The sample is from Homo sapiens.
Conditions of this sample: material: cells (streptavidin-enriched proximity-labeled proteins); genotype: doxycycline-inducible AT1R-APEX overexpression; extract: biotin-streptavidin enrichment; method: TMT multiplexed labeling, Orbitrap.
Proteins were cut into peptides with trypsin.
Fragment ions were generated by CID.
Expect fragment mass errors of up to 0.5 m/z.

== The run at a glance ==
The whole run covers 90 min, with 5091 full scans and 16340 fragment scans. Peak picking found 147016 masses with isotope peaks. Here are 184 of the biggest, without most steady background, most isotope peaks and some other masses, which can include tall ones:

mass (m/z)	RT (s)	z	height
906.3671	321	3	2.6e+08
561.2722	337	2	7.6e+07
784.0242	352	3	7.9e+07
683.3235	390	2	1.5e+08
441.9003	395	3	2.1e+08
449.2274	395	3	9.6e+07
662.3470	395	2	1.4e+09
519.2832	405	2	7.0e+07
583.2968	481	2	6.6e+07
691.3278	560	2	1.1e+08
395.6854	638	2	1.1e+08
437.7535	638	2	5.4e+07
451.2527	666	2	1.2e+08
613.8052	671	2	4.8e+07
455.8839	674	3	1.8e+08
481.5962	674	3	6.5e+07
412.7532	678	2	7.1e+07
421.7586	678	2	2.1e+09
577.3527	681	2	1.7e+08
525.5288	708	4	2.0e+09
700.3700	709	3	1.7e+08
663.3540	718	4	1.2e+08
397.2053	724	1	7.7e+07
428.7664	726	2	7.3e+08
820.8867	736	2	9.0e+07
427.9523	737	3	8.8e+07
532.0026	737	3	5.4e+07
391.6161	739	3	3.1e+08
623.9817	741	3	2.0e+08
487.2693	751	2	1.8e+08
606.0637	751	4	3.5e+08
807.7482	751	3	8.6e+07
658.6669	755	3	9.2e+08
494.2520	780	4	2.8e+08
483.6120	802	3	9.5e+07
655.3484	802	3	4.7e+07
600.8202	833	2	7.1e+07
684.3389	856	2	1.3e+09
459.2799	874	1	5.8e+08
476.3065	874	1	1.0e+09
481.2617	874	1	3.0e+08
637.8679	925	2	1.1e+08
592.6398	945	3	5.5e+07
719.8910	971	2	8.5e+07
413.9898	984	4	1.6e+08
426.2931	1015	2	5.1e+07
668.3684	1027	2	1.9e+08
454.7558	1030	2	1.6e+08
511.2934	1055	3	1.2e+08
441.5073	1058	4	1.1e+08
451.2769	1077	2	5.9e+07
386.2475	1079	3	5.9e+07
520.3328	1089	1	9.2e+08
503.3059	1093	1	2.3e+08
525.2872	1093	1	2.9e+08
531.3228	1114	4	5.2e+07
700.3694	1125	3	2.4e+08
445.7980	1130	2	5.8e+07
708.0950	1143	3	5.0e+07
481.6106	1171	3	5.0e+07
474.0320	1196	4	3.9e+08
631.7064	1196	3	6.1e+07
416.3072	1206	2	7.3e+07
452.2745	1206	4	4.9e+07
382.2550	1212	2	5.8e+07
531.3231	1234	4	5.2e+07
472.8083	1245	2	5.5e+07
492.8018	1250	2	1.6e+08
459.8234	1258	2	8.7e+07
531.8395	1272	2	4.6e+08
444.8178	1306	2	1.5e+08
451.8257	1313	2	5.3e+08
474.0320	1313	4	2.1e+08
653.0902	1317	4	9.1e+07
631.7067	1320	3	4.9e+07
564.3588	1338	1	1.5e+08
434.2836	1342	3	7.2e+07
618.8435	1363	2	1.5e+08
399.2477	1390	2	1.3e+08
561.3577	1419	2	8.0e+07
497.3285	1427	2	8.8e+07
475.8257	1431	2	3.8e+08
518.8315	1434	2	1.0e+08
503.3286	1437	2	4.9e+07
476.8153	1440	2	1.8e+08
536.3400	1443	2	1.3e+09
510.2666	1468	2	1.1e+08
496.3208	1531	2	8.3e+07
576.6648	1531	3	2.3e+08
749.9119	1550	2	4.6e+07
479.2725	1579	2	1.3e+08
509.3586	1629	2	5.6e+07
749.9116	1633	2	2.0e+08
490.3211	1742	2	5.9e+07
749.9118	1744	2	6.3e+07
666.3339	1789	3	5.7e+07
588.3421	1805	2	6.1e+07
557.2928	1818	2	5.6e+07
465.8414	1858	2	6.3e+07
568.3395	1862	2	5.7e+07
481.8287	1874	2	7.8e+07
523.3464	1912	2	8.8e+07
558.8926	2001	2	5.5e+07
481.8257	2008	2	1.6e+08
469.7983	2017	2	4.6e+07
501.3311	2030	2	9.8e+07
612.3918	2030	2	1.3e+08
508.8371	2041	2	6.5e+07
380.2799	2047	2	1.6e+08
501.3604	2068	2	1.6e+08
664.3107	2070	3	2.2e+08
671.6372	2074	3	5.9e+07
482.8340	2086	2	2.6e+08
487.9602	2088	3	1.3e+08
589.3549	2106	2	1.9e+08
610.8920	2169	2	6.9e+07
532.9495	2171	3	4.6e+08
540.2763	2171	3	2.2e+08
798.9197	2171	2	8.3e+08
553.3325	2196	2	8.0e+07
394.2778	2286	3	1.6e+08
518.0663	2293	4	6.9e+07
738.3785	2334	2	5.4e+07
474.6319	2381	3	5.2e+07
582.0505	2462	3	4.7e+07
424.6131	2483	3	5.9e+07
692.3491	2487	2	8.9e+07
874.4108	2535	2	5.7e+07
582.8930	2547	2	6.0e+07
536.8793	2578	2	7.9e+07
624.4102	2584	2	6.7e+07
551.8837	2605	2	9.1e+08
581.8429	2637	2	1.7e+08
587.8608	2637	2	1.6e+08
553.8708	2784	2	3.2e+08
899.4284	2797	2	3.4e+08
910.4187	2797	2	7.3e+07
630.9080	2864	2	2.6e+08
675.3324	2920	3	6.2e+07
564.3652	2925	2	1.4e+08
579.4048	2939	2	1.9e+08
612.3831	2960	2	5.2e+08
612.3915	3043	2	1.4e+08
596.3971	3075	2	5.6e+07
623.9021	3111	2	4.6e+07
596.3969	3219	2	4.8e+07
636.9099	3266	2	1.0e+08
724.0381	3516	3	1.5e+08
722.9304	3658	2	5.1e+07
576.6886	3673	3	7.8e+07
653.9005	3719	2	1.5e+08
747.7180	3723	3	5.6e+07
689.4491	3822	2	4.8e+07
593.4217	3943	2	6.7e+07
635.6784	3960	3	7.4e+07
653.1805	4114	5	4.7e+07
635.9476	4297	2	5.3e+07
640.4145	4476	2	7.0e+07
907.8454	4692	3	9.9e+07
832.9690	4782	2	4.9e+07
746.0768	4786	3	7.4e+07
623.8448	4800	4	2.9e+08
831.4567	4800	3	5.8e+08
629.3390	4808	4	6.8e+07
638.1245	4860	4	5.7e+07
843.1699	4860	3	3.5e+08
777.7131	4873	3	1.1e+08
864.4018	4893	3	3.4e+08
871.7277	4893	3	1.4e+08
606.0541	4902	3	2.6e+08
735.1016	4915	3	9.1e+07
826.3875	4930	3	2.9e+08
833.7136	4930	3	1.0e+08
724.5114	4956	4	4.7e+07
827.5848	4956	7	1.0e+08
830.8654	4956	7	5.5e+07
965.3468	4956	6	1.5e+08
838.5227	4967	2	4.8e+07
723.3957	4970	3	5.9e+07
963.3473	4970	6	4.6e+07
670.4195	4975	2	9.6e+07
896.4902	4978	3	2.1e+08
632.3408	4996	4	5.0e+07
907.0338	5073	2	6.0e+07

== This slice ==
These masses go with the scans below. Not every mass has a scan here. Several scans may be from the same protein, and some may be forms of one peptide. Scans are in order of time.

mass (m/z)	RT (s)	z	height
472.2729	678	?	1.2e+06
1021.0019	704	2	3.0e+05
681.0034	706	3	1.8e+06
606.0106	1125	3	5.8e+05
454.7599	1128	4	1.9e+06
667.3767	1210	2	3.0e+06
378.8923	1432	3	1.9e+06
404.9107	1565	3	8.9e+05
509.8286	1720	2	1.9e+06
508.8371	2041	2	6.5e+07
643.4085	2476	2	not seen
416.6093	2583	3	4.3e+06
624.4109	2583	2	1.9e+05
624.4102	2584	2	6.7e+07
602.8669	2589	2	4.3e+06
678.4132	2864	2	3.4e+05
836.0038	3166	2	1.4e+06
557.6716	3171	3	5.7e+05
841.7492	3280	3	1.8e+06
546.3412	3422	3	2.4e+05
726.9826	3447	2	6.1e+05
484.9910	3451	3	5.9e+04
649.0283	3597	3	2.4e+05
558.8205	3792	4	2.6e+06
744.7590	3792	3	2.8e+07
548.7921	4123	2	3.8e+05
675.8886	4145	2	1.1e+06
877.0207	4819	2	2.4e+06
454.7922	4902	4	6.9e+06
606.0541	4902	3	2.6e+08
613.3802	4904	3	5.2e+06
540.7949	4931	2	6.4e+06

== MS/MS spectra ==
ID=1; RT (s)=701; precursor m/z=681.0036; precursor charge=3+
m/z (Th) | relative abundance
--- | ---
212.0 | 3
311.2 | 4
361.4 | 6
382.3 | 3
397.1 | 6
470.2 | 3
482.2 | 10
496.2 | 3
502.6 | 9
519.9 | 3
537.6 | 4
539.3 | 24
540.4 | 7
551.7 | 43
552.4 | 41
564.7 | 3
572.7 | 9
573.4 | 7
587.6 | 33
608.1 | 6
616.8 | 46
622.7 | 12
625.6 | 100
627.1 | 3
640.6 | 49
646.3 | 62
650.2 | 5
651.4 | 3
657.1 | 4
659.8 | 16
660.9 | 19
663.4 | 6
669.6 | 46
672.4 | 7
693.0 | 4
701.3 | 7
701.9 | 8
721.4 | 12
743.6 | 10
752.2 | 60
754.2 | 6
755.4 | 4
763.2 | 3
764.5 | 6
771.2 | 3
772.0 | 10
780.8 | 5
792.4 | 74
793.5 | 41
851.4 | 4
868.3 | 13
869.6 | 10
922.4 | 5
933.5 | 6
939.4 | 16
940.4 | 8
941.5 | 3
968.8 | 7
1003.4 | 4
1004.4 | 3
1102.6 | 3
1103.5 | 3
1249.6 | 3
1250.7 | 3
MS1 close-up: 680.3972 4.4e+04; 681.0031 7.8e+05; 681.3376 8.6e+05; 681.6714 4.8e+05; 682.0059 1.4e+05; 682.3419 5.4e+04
What each peak is: y10 2+ 470.2 | y5 482.2 | y11 2+ 519.9 | y6 539.3 | y6 isotope 540.4 | b8 2+ 551.7 | b9 2+ 587.6 | y13 2+ 625.6 | b3 650.2 | y14 2+ 660.9 | b11 2+ 701.3 | b4 721.4 | b12 2+ 752.2 | y8 754.2 | a5 764.5 | b5 792.4 | b5 isotope 793.5 | y9-NH3 851.4 | y9 868.3 | y10-NH3 922.4 | y10 939.4 | y10 isotope 940.4 | b7 1003.4 | b7 isotope 1004.4 | b8 1102.6 | y13 1249.6 | y13 isotope 1250.7
Sequence: (+229.16)-YQEAAPNVANNTGPHAAS [almost certain]
Source protein: Catenin delta-1 (CTNND1, O60716)

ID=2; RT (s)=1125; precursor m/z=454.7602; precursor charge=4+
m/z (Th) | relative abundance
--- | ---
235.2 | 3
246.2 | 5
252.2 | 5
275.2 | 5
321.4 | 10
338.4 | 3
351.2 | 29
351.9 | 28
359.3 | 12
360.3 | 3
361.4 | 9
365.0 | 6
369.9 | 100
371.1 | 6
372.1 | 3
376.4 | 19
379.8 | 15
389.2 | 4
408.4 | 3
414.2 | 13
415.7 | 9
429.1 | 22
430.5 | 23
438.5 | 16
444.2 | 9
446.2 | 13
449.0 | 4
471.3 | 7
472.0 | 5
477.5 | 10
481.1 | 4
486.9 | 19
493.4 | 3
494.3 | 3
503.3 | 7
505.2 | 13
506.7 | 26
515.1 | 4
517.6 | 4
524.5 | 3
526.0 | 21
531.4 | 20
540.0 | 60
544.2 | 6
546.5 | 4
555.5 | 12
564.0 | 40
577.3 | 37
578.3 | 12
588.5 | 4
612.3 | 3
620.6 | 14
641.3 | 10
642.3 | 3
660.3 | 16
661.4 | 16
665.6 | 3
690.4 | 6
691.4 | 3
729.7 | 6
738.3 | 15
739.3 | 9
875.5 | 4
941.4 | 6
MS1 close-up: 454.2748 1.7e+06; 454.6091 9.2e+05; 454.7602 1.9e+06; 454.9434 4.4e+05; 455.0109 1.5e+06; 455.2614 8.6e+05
What each peak is: y2 246.2 | y6 2+ 321.4 | y3 359.3 | y3 isotope 360.3 | y7 2+ 369.9 | y10 3+ 376.4 | y11 3+ 414.2 | y9 2+ 506.7 | b7 2+ 540.0 | y5 544.2 | y10 2+ 564.0 | b3 577.3 | b3 isotope 578.3 | b8 2+ 588.5 | y11 2+ 620.6 | y6 641.3 | y6 isotope 642.3 | b10 2+ 665.6 | b4 690.4 | b4 isotope 691.4 | y7 738.3 | y7 isotope 739.3 | y8 875.5 | b6 941.4
Sequence: (+229.16)-SLFINHHPPGQIAR [almost certain]
Source protein: Cyclin-Y (CCNY, Q8ND76)

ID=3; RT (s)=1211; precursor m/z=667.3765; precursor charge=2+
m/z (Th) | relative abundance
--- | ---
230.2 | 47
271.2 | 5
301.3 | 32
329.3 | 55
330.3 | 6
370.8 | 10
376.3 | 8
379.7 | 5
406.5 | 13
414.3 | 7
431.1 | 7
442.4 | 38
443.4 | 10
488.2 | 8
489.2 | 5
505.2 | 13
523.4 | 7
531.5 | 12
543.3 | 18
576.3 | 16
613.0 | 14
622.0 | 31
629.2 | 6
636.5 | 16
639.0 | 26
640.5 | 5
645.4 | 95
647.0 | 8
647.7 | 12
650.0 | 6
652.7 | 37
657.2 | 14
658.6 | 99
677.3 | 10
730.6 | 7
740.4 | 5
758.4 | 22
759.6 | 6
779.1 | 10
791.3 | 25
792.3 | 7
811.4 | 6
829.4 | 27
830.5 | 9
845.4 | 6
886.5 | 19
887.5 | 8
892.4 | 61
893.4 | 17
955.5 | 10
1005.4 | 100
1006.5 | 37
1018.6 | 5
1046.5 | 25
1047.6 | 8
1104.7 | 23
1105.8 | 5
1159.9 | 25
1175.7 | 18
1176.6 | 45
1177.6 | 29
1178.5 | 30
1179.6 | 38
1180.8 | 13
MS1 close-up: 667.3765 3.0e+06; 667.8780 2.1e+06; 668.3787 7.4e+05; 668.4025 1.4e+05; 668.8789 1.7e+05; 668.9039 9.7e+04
What each peak is: y2-NH3 271.2 | a1 301.3 | b1 329.3 | a2 414.3 | b2 442.4 | b2 isotope 443.4 | y4-NH3 488.2 | y4 505.2 | b3 543.3 | y5 576.3 | b4 657.2 | parent-H2O 2+ 658.6 | y6 677.3 | b5-H2O 740.4 | b5 758.4 | b5 isotope 759.6 | y7 791.3 | y7 isotope 792.3 | b6-H2O 811.4 | b6 829.4 | b6 isotope 830.5 | b7 886.5 | b7 isotope 887.5 | y8 892.4 | y8 isotope 893.4 | y9 1005.4 | y9 isotope 1006.5 | a8 1018.6 | b8 1046.5 | b8 isotope 1047.6
Sequence: (+229.16)-VLTNTAGC(+57.02)LR [almost certain]
Source protein: Catenin delta-1 (CTNND1, O60716)

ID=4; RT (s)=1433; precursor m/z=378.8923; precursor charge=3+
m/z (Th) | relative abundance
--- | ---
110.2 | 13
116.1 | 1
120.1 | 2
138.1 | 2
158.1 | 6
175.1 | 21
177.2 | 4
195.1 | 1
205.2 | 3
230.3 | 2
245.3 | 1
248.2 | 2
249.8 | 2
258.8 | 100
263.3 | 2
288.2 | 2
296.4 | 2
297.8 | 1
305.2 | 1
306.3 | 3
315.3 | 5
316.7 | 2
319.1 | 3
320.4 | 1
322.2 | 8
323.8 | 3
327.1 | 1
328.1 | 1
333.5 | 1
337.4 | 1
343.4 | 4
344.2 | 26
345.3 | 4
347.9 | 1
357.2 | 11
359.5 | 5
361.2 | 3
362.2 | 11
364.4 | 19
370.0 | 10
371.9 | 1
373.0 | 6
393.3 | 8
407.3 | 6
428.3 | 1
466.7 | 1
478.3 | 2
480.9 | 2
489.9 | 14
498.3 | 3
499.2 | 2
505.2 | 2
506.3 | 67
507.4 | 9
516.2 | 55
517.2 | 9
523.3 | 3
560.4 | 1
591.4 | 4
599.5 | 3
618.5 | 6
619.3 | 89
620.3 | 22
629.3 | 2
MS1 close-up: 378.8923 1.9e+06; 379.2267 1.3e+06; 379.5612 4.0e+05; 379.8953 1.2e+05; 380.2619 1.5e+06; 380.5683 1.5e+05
What each peak is: immonium H 110.2 | y1-NH3 158.1 | y1 175.1 | y4 2+ 258.8 | y5 2+ 315.3 | y2 322.2 | y3-H2O 361.2 | y3-NH3 362.2 | b4-H2O 2+ 370.0 | b1 393.3 | b5 2+ 407.3 | b2 506.3 | b2 isotope 507.4 | y4 516.2 | y4 isotope 517.2 | a3 591.4 | b3 619.3 | b3 isotope 620.3
Sequence: (+229.16)-YLIHGFR [almost certain]
Source protein: tRNA (34-2'-O)-methyltransferase regulator WDR6 (WDR6, Q9NNW5)

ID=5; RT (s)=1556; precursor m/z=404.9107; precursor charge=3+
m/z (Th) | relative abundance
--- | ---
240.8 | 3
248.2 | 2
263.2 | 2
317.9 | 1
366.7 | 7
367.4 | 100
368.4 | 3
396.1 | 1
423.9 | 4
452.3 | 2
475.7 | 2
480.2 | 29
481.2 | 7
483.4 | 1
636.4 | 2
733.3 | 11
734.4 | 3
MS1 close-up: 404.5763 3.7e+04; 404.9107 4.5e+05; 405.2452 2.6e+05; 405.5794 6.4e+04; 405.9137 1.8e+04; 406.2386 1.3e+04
What each peak is: b2 2+ 240.8 | y6 2+ 367.4 | y7 2+ 423.9 | b2 480.2 | b2 isotope 481.2 | y6 733.3 | y6 isotope 734.4
Sequence: (+229.16)-HIARFSPR [more likely than not]
Source protein: Isoform 4 of E3 ubiquitin-protein ligase RNF38 (RNF38, Q9H0F5-4), if the peptide is right

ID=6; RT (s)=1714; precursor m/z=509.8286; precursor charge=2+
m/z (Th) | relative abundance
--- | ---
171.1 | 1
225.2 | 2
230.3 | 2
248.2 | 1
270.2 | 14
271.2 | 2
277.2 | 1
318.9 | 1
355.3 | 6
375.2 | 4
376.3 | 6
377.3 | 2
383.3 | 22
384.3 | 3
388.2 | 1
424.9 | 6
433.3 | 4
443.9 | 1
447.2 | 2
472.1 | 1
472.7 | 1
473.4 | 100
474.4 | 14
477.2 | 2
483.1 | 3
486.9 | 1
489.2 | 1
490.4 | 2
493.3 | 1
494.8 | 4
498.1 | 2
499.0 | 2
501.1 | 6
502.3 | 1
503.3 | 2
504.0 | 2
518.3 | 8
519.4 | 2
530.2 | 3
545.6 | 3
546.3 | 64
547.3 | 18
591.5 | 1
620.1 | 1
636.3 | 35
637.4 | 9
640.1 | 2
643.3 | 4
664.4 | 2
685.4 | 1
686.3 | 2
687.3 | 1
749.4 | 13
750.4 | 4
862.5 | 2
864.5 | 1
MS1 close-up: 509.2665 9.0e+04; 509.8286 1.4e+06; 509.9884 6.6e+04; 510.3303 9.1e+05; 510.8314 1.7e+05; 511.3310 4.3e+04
What each peak is: b3 270.2 | a4 355.3 | y4 2+ 375.2 | y1 376.3 | y1 isotope 377.3 | b4 383.3 | b4 isotope 384.3 | y5 2+ 424.9 | y2 473.4 | y2 isotope 474.4 | a5 518.3 | b5 546.3 | b5 isotope 547.3 | y3 636.3 | y3 isotope 637.4 | b6 643.3 | y4 749.4 | y4 isotope 750.4
Sequence: GLVIYPK(+229.16) [almost certain]
Source protein: Ephrin-B1 (EFNB1, P98172)

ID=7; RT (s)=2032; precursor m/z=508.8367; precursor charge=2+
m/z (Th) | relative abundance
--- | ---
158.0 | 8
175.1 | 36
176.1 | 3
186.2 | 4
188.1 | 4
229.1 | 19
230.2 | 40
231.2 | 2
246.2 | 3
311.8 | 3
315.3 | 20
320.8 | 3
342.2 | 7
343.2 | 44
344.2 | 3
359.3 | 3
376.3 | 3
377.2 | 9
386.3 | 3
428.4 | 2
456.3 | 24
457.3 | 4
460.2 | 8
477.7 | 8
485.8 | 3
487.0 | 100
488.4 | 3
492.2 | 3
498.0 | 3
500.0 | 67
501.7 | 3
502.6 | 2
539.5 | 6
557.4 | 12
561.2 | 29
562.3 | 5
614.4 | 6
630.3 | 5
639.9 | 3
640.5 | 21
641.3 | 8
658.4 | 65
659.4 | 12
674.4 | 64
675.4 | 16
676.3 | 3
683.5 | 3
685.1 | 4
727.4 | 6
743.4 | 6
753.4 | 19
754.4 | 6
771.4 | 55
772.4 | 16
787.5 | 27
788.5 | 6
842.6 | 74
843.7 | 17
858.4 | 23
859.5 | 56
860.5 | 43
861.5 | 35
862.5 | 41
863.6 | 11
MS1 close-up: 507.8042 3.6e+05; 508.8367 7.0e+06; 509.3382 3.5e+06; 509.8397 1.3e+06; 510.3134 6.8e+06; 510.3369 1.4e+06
What each peak is: y1-NH3 158.0 | y1 175.1 | y2-NH3 229.1 | y2 246.2 | a1 315.3 | y3-NH3 342.2 | b1 343.2 | y3 359.3 | a2 428.4 | b2 456.3 | b2 isotope 457.3 | y4 460.2 | parent-H2O 2+ 500.0 | b3 557.4 | y5 561.2 | y5 isotope 562.3 | b4-H2O 640.5 | b4-H2O isotope 641.3 | b4 658.4 | b4 isotope 659.4 | y6 674.4 | y6 isotope 675.4 | b5 771.4 | b5 isotope 772.4 | b6 842.6 | b6 isotope 843.7
Sequence: (+229.16)-LLTTIAR [highly likely]
Source protein: Alpha-actinin-4 (ACTN4, O43707) (or a close relative)

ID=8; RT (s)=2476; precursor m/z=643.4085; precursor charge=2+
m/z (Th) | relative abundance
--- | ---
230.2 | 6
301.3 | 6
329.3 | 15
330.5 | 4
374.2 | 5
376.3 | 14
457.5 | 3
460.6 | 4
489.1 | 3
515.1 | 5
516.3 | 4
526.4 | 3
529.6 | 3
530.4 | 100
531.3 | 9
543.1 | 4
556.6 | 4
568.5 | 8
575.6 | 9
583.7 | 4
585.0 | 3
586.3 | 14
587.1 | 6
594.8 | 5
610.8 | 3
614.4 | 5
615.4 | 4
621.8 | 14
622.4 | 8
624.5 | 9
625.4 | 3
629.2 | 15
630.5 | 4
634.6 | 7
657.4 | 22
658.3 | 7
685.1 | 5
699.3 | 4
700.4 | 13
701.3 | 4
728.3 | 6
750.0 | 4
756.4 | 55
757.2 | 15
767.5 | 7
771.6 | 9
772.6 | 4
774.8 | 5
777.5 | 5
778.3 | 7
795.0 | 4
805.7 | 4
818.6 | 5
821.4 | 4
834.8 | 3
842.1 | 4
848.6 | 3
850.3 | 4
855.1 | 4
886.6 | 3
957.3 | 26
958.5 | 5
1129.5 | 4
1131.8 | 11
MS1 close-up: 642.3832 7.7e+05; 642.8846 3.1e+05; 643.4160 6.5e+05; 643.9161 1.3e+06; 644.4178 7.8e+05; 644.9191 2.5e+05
What each peak is: a1 301.3 | b1 329.3 | y1 376.3 | y3 530.4 | y3 isotope 531.3 | b3 586.3 | y4 629.2 | b4 657.4 | b4 isotope 658.3 | y5 700.4 | y5 isotope 701.3 | b5 756.4 | b5 isotope 757.2 | y6 771.6 | y6 isotope 772.6 | y7 957.3 | y7 isotope 958.5
Sequence: (+229.16)-VWAAVPGK(+229.16) [almost certain]
Source protein: Profilin-1 (PFN1, P07737)

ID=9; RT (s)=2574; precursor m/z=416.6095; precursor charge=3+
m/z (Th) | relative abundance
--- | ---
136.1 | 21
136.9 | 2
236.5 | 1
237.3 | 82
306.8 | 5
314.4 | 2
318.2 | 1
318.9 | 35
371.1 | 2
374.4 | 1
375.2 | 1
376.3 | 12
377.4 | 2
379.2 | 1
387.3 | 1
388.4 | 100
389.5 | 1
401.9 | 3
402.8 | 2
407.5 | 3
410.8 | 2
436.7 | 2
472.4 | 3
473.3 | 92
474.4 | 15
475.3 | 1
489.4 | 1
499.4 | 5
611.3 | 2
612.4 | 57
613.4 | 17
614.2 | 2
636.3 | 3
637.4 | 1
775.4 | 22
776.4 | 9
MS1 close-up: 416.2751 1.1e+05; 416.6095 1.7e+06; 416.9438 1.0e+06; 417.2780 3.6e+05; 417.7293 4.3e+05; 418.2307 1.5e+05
Relative to scan 6, this peptide measures about 229.16 Da heavier. Shared peaks include that scan's y1, y2 and y3. Shifted by that mass: that scan's b3 to 499.4, b4 to 612.4, b5 to 775.4.
What each peak is: immonium Y 136.1 | y2 2+ 237.3 | b4 2+ 306.8 | y3 2+ 318.9 | y1 376.3 | y1 isotope 377.4 | b5 2+ 388.4 | y6-H2O 2+ 472.4 | y2 473.3 | y2 isotope 474.4 | b3 499.4 | b4 612.4 | b4 isotope 613.4 | y3 636.3 | y3 isotope 637.4 | b5 775.4 | b5 isotope 776.4
Sequence: (+229.16)-GLVIYPK(+229.16) [almost certain]
Source protein: Ephrin-B1 (EFNB1, P98172)

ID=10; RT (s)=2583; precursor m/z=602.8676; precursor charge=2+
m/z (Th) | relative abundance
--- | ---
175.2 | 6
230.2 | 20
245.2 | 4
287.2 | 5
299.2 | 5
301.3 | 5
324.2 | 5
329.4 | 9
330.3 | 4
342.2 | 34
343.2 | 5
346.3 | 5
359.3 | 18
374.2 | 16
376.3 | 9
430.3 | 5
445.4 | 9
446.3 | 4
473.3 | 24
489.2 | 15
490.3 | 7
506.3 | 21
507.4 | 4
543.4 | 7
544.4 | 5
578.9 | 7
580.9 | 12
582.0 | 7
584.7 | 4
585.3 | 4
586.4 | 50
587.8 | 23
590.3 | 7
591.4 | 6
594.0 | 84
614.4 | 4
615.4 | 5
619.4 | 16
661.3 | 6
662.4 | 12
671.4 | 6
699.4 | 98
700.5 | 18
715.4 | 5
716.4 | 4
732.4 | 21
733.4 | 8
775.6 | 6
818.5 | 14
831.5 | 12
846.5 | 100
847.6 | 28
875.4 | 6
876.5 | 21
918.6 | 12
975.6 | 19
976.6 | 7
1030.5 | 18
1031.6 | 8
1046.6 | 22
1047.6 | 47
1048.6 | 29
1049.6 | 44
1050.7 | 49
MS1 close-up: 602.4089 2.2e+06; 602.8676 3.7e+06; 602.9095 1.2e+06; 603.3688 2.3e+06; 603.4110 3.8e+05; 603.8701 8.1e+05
What each peak is: y1 175.2 | b1 287.2 | a2 346.3 | y3 359.3 | b2 374.2 | a3 445.4 | b3 473.3 | y4-NH3 489.2 | y4-NH3 isotope 490.3 | y4 506.3 | y4 isotope 507.4 | b4 586.4 | parent-H2O 2+ 594.0 | y5 619.4 | a5 671.4 | b5 699.4 | b5 isotope 700.5 | y6-NH3 715.4 | y6 732.4 | y6 isotope 733.4 | a6 818.5 | y7 831.5 | b6 846.5 | b6 isotope 847.6 | y8 918.6 | b8 1030.5 | b8 isotope 1031.6
Sequence: (+229.16)-GSVLLFPSR [almost certain]
Source protein: tRNA (34-2'-O)-methyltransferase regulator WDR6 (WDR6, Q9NNW5)

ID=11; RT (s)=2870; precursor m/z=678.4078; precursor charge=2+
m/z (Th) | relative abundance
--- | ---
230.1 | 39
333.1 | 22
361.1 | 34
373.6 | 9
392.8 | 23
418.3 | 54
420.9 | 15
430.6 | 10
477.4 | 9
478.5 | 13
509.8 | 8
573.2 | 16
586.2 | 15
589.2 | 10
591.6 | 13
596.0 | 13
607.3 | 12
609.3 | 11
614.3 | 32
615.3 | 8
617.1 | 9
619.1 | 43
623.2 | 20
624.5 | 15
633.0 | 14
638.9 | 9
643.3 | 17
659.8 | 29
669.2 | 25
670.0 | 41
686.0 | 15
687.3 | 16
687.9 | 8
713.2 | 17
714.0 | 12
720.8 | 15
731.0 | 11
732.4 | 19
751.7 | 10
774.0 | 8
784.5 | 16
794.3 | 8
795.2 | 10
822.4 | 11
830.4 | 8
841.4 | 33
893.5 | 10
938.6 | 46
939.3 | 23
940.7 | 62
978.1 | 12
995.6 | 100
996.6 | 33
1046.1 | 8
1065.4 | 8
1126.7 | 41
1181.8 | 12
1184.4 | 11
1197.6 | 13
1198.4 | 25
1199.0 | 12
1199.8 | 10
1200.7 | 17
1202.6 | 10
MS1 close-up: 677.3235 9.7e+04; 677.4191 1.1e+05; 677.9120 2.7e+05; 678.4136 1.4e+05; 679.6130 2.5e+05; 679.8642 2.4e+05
What each peak is: a1 333.1 | b1 361.1 | b2 418.3 | a4 586.2 | b4 614.3 | b4 isotope 615.3 | y7 643.3 | parent-H2O 2+ 669.2 | b5 713.2 | b6 784.5 | y9 or b7 841.4 | y10 938.6 | b8 940.7 | y11 995.6 | y11 isotope 996.6
Sequence: (+229.16)-MGPVVAGVIGAR [almost certain]
Source protein: Adenylate cyclase type 6 (ADCY6, O43306)

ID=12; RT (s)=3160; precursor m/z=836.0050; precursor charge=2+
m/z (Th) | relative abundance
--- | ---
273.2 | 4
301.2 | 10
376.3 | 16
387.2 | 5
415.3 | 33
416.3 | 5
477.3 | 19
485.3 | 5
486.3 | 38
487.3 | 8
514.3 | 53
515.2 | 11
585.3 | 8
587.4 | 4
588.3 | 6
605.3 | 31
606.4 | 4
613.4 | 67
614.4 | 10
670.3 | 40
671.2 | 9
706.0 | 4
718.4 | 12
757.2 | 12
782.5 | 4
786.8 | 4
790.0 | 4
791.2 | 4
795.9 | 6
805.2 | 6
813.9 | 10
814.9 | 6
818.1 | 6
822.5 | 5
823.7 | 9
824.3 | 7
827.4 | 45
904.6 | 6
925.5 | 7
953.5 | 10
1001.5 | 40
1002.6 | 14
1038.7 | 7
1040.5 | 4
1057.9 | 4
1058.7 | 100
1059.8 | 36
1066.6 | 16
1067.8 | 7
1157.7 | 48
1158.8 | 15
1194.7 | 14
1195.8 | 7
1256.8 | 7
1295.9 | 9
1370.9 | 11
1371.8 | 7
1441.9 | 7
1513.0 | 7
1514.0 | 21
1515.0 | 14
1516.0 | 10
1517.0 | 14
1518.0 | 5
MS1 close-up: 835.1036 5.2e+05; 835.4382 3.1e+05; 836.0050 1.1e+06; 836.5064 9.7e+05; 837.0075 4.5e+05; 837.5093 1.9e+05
What each peak is: a1 273.2 | b1 301.2 | y1 376.3 | a2 387.2 | b2 415.3 | b2 isotope 416.3 | y2 477.3 | a3 486.3 | b3 514.3 | b3 isotope 515.2 | a4 585.3 | y3-H2O 587.4 | y3-NH3 588.3 | y3 605.3 | y3 isotope 606.4 | b4 613.4 | b4 isotope 614.4 | b5 670.3 | b5 isotope 671.2 | y4 718.4 | parent-H2O 2+ 827.4 | y5 904.6 | a7 925.5 | b7 953.5 | y6 1001.5 | y6 isotope 1002.6 | y7-H2O 1040.5 | y7 1058.7 | y7 isotope 1059.8 | b8 1066.6 | y8 1157.7 | y8 isotope 1158.8 | b9 1194.7 | b9 isotope 1195.8 | y9 1256.8 | b10 1295.9 | y10 1370.9 | y10 isotope 1371.8
Sequence: (+229.16)-ANVVGPWIQTK(+229.16) [almost certain]
Source protein: Alpha-actinin-4 (ACTN4, O43707)

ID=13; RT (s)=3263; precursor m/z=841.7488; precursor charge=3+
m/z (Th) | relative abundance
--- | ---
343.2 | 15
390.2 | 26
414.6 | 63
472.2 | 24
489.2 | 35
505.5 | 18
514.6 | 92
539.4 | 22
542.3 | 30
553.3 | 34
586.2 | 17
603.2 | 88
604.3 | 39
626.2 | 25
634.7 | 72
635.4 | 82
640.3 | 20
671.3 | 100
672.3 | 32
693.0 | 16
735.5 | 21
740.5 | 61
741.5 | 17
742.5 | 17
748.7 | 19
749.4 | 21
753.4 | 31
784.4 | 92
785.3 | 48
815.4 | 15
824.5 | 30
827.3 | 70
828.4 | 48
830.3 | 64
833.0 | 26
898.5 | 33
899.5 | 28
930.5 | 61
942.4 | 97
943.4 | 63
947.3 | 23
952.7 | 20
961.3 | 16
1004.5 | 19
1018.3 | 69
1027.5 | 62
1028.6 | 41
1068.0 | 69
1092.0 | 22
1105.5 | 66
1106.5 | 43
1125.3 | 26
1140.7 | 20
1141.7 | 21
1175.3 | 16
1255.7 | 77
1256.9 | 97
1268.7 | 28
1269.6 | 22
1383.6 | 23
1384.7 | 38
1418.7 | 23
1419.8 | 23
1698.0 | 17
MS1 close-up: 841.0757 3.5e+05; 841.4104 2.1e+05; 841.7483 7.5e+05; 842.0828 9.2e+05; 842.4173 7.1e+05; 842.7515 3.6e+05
What each peak is: b1 343.2 | y3 390.2 | y4-NH3 or y8 2+ 472.2 | y4 489.2 | b3 542.3 | y9 2+ 553.3 | y5-NH3 586.2 | y5 603.2 | y5 isotope 604.3 | y10-NH3 2+ or y10-H2O 2+ 626.2 | y10 2+ 634.7 | b4 671.3 | b4 isotope 672.3 | y6 740.5 | y6 isotope 741.5 | y12 2+ 748.7 | b5 784.4 | b5 isotope 785.3 | y7 827.3 | y7 isotope 828.4 | b6 898.5 | y8 942.4 | y8 isotope 943.4 | b14 2+ 961.3 | b15 2+ 1018.3 | b7 1027.5 | b7 isotope 1028.6 | y9 1105.5 | y9 isotope 1106.5 | b8 1140.7 | b18 2+ 1175.3 | b9 1255.7 | y10 1268.7 | y10 isotope 1269.6 | y11 1383.6 | b10 1418.7 | b10 isotope 1419.8
Sequence: (+229.16)-IAQELNELDYYDSHNVNTR [almost certain]
Source protein: Alpha-actinin-4 (ACTN4, O43707)

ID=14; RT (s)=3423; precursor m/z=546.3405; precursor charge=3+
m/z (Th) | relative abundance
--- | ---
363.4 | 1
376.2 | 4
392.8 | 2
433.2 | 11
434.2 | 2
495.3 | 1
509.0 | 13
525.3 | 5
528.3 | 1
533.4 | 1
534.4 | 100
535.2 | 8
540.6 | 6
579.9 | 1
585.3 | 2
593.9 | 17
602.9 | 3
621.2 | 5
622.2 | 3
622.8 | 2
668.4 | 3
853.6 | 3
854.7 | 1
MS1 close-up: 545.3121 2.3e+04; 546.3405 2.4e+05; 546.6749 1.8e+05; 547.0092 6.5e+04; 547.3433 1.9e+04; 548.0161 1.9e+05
What each peak is: y1 376.2 | y5 2+ 392.8 | y2 433.2 | y2 isotope 434.2 | b7 2+ 509.0 | y3 534.4 | y3 isotope 535.2 | b9-H2O 2+ 593.9 | b9 2+ 602.9 | y4 621.2 | b4 668.4 | b6 853.6 | b6 isotope 854.7
Sequence: (+229.16)-ILLVGQYSTGK(+229.16) [more likely than not] / (+229.16)-HEK(+229.16)IHTGK(+229.16) [less likely]
Source protein: EH domain-containing protein 4 (EHD4, Q9H223), if the peptide is right

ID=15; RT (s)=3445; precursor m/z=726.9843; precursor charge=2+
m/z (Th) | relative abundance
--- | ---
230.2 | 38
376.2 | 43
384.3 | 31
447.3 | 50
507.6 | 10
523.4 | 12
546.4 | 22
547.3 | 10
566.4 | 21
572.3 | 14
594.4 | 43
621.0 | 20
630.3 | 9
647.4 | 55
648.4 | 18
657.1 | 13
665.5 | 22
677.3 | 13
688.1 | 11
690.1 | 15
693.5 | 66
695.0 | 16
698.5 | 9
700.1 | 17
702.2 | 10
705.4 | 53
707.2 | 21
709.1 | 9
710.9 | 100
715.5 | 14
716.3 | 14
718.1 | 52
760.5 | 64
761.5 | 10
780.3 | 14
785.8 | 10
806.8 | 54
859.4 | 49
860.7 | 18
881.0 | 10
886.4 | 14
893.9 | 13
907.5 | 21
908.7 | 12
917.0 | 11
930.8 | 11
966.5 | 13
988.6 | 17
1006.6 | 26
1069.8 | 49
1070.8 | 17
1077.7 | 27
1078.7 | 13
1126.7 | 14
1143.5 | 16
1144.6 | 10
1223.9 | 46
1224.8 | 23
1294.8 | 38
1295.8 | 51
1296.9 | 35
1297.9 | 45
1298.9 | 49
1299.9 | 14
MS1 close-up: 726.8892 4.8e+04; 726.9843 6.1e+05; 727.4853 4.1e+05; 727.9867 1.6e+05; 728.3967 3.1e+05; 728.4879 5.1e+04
What each peak is: y1 376.2 | b2 384.3 | y2 447.3 | y3 546.4 | y3 isotope 547.3 | a4 566.4 | b4 594.4 | y4 647.4 | y4 isotope 648.4 | b5 693.5 | parent-H2O 2+ 718.1 | y5 760.5 | y5 isotope 761.5 | y6 859.4 | b7 907.5 | b7 isotope 908.7 | b8-H2O 988.6 | b8 1006.6 | y8 1069.8 | y8 isotope 1070.8 | b9 1077.7 | b9 isotope 1078.7 | y9 1126.7
Sequence: (+229.16)-PGPIVLTVAK(+229.16) [almost certain]
Source protein: Segment polarity protein dishevelled homolog DVL-2 (DVL2, O14641)

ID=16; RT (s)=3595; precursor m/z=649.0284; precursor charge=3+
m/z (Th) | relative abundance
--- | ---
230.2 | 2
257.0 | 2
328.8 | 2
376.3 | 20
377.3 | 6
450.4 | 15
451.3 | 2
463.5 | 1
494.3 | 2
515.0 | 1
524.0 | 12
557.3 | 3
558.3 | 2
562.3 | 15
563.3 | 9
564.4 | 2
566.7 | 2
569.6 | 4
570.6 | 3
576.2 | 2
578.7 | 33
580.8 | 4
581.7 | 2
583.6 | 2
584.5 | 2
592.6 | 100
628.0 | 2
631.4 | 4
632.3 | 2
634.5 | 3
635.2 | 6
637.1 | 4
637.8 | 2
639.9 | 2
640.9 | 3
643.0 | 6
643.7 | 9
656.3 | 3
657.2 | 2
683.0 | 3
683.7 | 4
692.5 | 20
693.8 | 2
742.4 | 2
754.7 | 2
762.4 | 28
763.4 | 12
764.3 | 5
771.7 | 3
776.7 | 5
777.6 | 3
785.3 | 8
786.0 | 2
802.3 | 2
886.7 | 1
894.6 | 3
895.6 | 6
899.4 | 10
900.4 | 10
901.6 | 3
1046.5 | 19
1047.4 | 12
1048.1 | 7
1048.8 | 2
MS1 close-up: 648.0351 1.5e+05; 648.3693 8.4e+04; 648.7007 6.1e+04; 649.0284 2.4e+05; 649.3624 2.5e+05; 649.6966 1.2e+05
What each peak is: y1 376.3 | y1 isotope 377.3 | b6 2+ or y5 2+ 450.4 | y6 2+ or b7 2+ 524.0 | y2 562.3 | y7 2+ 580.8 | b8 2+ 592.6 | y3-H2O 631.4 | y3-H2O isotope 632.3 | b10 2+ 692.5 | y4 762.4 | y4 isotope 763.4 | y5 or b6 899.4 | y6 or b7 1046.5
Sequence: (+229.16)-N(+0.98)VNVQNFHISWK(+229.16) [less likely] / (+229.16)-NVN(+0.98)VQNFHISWK(+229.16) [less likely] / (+229.16)-NVNVQ(+0.98)NFHISWK(+229.16) [less likely] / (+229.16)-NVNVQN(+0.98)FHISWK(+229.16) [less likely]
Source protein: Alpha-actinin-4 (ACTN4, O43707)

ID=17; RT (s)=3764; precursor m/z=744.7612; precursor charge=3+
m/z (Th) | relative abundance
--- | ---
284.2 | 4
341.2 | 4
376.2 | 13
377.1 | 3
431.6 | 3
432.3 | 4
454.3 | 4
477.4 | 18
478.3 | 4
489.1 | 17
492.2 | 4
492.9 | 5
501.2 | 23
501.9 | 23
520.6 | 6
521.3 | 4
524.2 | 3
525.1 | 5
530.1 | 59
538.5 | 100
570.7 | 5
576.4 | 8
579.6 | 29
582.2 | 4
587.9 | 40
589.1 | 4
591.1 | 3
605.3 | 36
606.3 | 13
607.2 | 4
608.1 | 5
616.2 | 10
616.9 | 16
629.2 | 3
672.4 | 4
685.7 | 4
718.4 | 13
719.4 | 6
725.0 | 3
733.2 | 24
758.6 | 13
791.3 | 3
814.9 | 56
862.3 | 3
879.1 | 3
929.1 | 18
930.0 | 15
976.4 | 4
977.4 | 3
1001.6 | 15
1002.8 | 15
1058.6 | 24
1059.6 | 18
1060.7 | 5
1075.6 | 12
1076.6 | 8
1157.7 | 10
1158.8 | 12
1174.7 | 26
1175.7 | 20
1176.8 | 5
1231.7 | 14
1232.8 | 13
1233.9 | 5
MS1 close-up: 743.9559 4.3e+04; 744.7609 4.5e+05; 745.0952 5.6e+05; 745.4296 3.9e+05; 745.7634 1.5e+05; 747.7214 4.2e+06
Compared with scan 12, the neutral mass is about 561.27 Da heavier. The peaks in common include that scan's y1, y2, y3, y4, y6, y7 and y8. Shifted by that mass: scan 12's b1 to 862.3 (b6 here), b2 to 976.4 (b7 here), b3 to 1075.6 (b8 here), b4 to 1174.7 (b9 here), b5 to 1231.7 (b10 here).
What each peak is: y1 376.2 | y1 isotope 377.1 | y2 477.4 | y2 isotope 478.3 | y6 2+ 501.2 | y7 2+ 530.1 | b8 2+ 538.5 | b3 576.4 | y8 2+ 579.6 | b9 2+ 587.9 | y3 605.3 | y3 isotope 606.3 | b10 2+ 616.2 | y4 718.4 | y4 isotope 719.4 | b5 791.3 | b13 2+ 814.9 | b6 862.3 | b15 2+ or y15-H2O 2+ 929.1 | b7 976.4 | y6 1001.6 | y7 1058.6 | y7 isotope 1059.6 | b8 1075.6 | b8 isotope 1076.6 | y8 1157.7 | b9 1174.7 | b9 isotope 1175.7 | b10 1231.7 | b10 isotope 1232.8
Sequence: (+229.16)-QFASQANVVGPWIQTK(+229.16) [highly likely]
Source protein: Alpha-actinin-4 (ACTN4, O43707)

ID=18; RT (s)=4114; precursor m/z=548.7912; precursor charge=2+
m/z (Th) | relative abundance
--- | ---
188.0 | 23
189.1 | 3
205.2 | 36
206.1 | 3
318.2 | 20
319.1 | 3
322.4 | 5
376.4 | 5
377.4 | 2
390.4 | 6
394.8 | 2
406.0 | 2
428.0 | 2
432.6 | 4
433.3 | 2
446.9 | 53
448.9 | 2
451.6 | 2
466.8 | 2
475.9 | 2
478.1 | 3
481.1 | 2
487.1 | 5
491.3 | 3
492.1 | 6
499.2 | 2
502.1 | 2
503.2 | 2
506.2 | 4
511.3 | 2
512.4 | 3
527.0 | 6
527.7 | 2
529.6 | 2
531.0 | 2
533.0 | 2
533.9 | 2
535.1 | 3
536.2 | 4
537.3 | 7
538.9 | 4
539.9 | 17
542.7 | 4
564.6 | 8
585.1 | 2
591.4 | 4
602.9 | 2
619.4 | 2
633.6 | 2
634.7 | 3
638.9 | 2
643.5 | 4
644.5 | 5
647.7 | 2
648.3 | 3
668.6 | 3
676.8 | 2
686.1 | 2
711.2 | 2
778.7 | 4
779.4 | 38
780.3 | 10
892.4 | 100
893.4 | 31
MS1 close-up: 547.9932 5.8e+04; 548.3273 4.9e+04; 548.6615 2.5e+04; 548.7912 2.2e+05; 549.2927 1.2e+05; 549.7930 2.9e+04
What each peak is: y1-NH3 188.0 | y1 205.2 | y2 318.2 | y4 506.2 | parent-H2O 2+ 539.9 | b3 591.4 | y5 619.4 | b4 648.3 | b5 779.4 | b5 isotope 780.3 | b6 892.4 | b6 isotope 893.4
Sequence: (+229.16)-M(+15.99)TLGMIW [almost certain]
Source protein: Alpha-actinin-4 (ACTN4, O43707) (or a close relative)

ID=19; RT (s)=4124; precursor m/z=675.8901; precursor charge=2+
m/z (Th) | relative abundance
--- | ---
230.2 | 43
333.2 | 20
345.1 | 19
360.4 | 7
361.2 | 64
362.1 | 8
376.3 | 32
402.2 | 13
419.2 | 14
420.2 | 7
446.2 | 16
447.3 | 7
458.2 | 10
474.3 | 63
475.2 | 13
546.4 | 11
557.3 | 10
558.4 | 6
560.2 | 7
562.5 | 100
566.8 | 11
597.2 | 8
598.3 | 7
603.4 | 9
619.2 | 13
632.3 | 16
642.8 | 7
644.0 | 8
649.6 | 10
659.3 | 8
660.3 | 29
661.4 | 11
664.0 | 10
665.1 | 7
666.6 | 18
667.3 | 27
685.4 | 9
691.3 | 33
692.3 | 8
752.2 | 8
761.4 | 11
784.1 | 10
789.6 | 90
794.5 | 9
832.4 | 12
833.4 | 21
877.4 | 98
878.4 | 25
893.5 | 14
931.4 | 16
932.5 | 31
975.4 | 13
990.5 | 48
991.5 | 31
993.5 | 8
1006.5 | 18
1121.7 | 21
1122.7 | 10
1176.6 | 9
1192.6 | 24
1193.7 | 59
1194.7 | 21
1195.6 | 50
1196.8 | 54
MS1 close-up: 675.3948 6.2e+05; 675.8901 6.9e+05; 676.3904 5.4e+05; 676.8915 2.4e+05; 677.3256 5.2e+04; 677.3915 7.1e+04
What each peak is: none
Sequence: no confident match

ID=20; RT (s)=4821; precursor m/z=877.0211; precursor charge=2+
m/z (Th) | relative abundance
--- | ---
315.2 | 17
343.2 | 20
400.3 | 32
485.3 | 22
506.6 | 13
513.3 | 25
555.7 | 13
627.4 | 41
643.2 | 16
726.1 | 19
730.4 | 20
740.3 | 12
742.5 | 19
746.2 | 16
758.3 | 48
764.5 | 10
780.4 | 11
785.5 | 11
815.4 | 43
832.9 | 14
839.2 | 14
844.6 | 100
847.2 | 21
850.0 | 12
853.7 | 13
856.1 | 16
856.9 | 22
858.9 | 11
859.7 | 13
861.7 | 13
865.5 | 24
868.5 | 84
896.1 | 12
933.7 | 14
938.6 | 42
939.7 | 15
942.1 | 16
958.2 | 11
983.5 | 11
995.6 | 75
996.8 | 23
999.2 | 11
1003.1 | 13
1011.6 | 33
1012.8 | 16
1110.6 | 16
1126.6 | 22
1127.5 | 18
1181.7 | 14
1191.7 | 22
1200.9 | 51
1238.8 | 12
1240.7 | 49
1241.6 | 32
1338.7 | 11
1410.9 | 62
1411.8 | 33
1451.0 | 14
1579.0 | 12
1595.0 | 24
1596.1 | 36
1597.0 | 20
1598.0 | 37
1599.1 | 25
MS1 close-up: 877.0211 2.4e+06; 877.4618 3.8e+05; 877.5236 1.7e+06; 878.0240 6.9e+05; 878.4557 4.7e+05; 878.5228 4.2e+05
Against scan 11, this peptide measures about 397.23 Da heavier. The peaks in common include scan 11's y10 and y11. Shifted by that mass: scan 11's b1 to 758.3 (b5 here), b2 to 815.4 (b6 here), b4 to 1011.6 (b8 here), b5 to 1110.6 (b9 here), b6 to 1181.7 (b10 here).
What each peak is: a1 315.2 | b1 343.2 | b2 400.3 | a3 485.3 | b3 513.3 | b4 627.4 | a5 730.4 | y8 742.5 | b5 758.3 | b6 815.4 | parent-H2O 2+ 868.5 | y10 938.6 | y10 isotope 939.7 | y11 995.6 | y11 isotope 996.8 | b8 1011.6 | b8 isotope 1012.8 | b9 1110.6 | y12 1126.6 | y12 isotope 1127.5 | b10 1181.7 | b11 1238.8 | y13 1240.7 | y13 isotope 1241.6 | y15 1410.9 | y15 isotope 1411.8 | b13 1451.0 | b15 1579.0
Sequence: (+229.16)-IGLNMGPVVAGVIGAR [almost certain]
Source protein: Adenylate cyclase type 6 (ADCY6, O43306)

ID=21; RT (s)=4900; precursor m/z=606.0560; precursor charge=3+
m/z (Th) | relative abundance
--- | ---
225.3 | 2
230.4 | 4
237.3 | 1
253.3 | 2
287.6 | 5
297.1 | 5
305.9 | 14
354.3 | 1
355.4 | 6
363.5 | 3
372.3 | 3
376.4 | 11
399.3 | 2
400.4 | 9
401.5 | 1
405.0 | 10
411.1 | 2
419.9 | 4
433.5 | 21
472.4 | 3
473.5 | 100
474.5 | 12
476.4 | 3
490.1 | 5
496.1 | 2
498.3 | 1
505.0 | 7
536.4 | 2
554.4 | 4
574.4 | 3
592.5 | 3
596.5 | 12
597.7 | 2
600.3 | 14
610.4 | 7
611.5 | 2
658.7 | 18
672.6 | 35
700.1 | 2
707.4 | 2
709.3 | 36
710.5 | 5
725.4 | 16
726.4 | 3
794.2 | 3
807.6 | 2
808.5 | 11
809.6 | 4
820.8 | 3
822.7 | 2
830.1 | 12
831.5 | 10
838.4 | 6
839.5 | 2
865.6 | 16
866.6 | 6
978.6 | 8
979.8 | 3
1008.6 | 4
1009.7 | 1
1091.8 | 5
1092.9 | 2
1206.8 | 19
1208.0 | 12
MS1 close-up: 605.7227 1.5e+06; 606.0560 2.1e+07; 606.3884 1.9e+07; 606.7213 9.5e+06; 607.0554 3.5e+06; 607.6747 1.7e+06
What each peak is: y3 2+ 305.9 | a2 372.3 | y1 376.4 | b2 400.4 | b2 isotope 401.5 | b6 2+ 405.0 | y5 2+ 419.9 | b7 2+ 433.5 | y2 473.5 | y2 isotope 474.5 | y6 2+ 476.4 | b8 2+ 490.1 | y8 2+ 554.4 | y3-H2O 592.5 | b4 596.5 | b4 isotope 597.7 | parent-H2O 3+ 600.3 | y3 610.4 | y3 isotope 611.5 | b11 2+ 672.6 | y11 2+ or b5 709.3 | y4 725.4 | y4 isotope 726.4 | b6 808.5 | b6 isotope 809.6 | y5 838.4 | y5 isotope 839.5 | b7 865.6 | b7 isotope 866.6 | b8 978.6 | b8 isotope 979.8 | y7 1008.6 | y7 isotope 1009.7 | b9 1091.8 | b9 isotope 1092.9 | b10 1206.8 | b10 isotope 1208.0
Sequence: (+229.16)-GIPVLVGLLDHPK(+229.16) [almost certain]
Source protein: Catenin delta-1 (CTNND1, O60716)

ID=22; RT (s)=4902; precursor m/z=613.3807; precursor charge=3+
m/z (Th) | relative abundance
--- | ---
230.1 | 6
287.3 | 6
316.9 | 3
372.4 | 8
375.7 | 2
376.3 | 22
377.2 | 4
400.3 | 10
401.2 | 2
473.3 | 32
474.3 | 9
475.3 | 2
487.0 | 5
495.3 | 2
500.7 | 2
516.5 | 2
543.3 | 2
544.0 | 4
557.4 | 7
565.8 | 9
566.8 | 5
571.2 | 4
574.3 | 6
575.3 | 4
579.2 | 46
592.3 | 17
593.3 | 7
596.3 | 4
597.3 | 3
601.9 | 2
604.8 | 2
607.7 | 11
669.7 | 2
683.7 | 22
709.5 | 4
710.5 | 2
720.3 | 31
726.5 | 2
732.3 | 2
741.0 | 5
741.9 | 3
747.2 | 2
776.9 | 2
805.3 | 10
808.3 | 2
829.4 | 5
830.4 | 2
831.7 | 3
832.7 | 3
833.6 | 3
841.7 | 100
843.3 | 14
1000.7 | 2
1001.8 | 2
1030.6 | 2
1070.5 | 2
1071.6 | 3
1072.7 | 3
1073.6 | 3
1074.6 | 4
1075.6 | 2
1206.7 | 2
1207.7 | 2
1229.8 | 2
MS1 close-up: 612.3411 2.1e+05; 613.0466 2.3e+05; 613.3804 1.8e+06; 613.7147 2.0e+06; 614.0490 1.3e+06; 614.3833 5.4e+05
What each peak is: none
Sequence: no confident match

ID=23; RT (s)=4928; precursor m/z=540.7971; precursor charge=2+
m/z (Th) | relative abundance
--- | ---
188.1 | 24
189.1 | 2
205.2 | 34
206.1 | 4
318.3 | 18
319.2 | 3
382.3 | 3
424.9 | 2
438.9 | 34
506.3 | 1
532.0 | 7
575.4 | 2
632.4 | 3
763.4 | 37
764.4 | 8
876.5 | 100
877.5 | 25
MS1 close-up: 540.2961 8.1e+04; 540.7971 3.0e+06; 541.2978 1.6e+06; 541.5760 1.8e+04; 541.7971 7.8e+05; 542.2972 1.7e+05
Against scan 18, the neutral mass is about 15.99 Da lighter. Recurring here: scan 18's y1, y2 and y4. Shifted by that mass: scan 18's b3 to 575.4, b4 to 632.4, b5 to 763.4, b6 to 876.5.
What each peak is: y1-NH3 188.1 | y1 205.2 | y2 318.3 | y4 506.3 | parent-H2O 2+ 532.0 | b3 575.4 | b4 632.4 | b5 763.4 | b5 isotope 764.4 | b6 876.5 | b6 isotope 877.5
Sequence: (+229.16)-MTLGMIW [highly likely]
Source protein: Alpha-actinin-4 (ACTN4, O43707) (or a close relative)

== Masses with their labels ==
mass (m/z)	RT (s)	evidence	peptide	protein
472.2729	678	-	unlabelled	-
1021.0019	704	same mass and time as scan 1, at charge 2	(+229.16)-YQEAAPNVANNTGPHAAS	CTNND1
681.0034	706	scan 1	(+229.16)-YQEAAPNVANNTGPHAAS	CTNND1
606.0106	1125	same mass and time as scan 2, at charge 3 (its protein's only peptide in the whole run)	(+229.16)-SLFINHHPPGQIAR	CCNY (rests on one peptide)
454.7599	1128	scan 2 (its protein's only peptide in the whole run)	(+229.16)-SLFINHHPPGQIAR	CCNY (rests on one peptide)
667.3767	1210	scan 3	(+229.16)-VLTNTAGC(+57.02)LR	CTNND1
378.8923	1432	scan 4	(+229.16)-YLIHGFR	WDR6
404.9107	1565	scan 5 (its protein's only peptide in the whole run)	(+229.16)-HIARFSPR (uncertain)	RNF38, if the peptide is right (rests on one peptide)
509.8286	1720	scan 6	GLVIYPK(+229.16)	EFNB1
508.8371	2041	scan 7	(+229.16)-LLTTIAR	ACTN4 (or a close relative)
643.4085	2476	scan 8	(+229.16)-VWAAVPGK(+229.16)	PFN1
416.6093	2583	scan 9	(+229.16)-GLVIYPK(+229.16)	EFNB1
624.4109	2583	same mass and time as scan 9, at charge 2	(+229.16)-GLVIYPK(+229.16)	EFNB1
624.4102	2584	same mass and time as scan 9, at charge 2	(+229.16)-GLVIYPK(+229.16)	EFNB1
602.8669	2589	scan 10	(+229.16)-GSVLLFPSR	WDR6
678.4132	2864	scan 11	(+229.16)-MGPVVAGVIGAR	ADCY6
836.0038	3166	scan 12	(+229.16)-ANVVGPWIQTK(+229.16)	ACTN4
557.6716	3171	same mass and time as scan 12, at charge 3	(+229.16)-ANVVGPWIQTK(+229.16)	ACTN4
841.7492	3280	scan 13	(+229.16)-IAQELNELDYYDSHNVNTR	ACTN4
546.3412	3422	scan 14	(+229.16)-ILLVGQYSTGK(+229.16) (uncertain)	EHD4, if the peptide is right
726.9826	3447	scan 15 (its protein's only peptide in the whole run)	(+229.16)-PGPIVLTVAK(+229.16)	DVL2 (rests on one peptide)
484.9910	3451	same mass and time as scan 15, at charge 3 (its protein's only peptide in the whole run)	(+229.16)-PGPIVLTVAK(+229.16)	DVL2 (rests on one peptide)
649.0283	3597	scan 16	(+229.16)-N(+0.98)VNVQNFHISWK(+229.16) (site uncertain)	ACTN4
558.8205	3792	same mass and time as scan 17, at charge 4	(+229.16)-QFASQANVVGPWIQTK(+229.16)	ACTN4
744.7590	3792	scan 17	(+229.16)-QFASQANVVGPWIQTK(+229.16)	ACTN4
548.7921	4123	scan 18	(+229.16)-M(+15.99)TLGMIW	ACTN4 (or a close relative)
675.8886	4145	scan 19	unlabelled	-
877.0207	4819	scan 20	(+229.16)-IGLNMGPVVAGVIGAR	ADCY6
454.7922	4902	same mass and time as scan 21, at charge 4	(+229.16)-GIPVLVGLLDHPK(+229.16)	CTNND1
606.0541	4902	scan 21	(+229.16)-GIPVLVGLLDHPK(+229.16)	CTNND1
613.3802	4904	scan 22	unlabelled	-
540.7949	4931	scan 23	(+229.16)-MTLGMIW	ACTN4 (or a close relative)

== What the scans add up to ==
- Scans 1, 3 and 21: 3 peptides of Catenin delta-1 (CTNND1, O60716). These scans cover residues 409-421, 526-535 and 600-617 of its 968 residues.
- Scans 4 and 10: 2 peptides of tRNA (34-2'-O)-methyltransferase regulator WDR6 (WDR6, Q9NNW5). These scans cover residues 63-69 and 513-521 of its 1121 residues.
- Scans 7, 12, 13, 16, 17, 18 and 23: 6 peptides of Alpha-actinin-4 (ACTN4, O43707). These scans cover residues 141-147, 182-193, 476-494, 653-668 and 739-745 of its 911 residues. 2 of the peptides could also come from a close relative.
- Scans 11 and 20: 2 peptides of Adenylate cyclase type 6 (ADCY6, O43306). These scans cover residues 1085-1100 of its 1168 residues.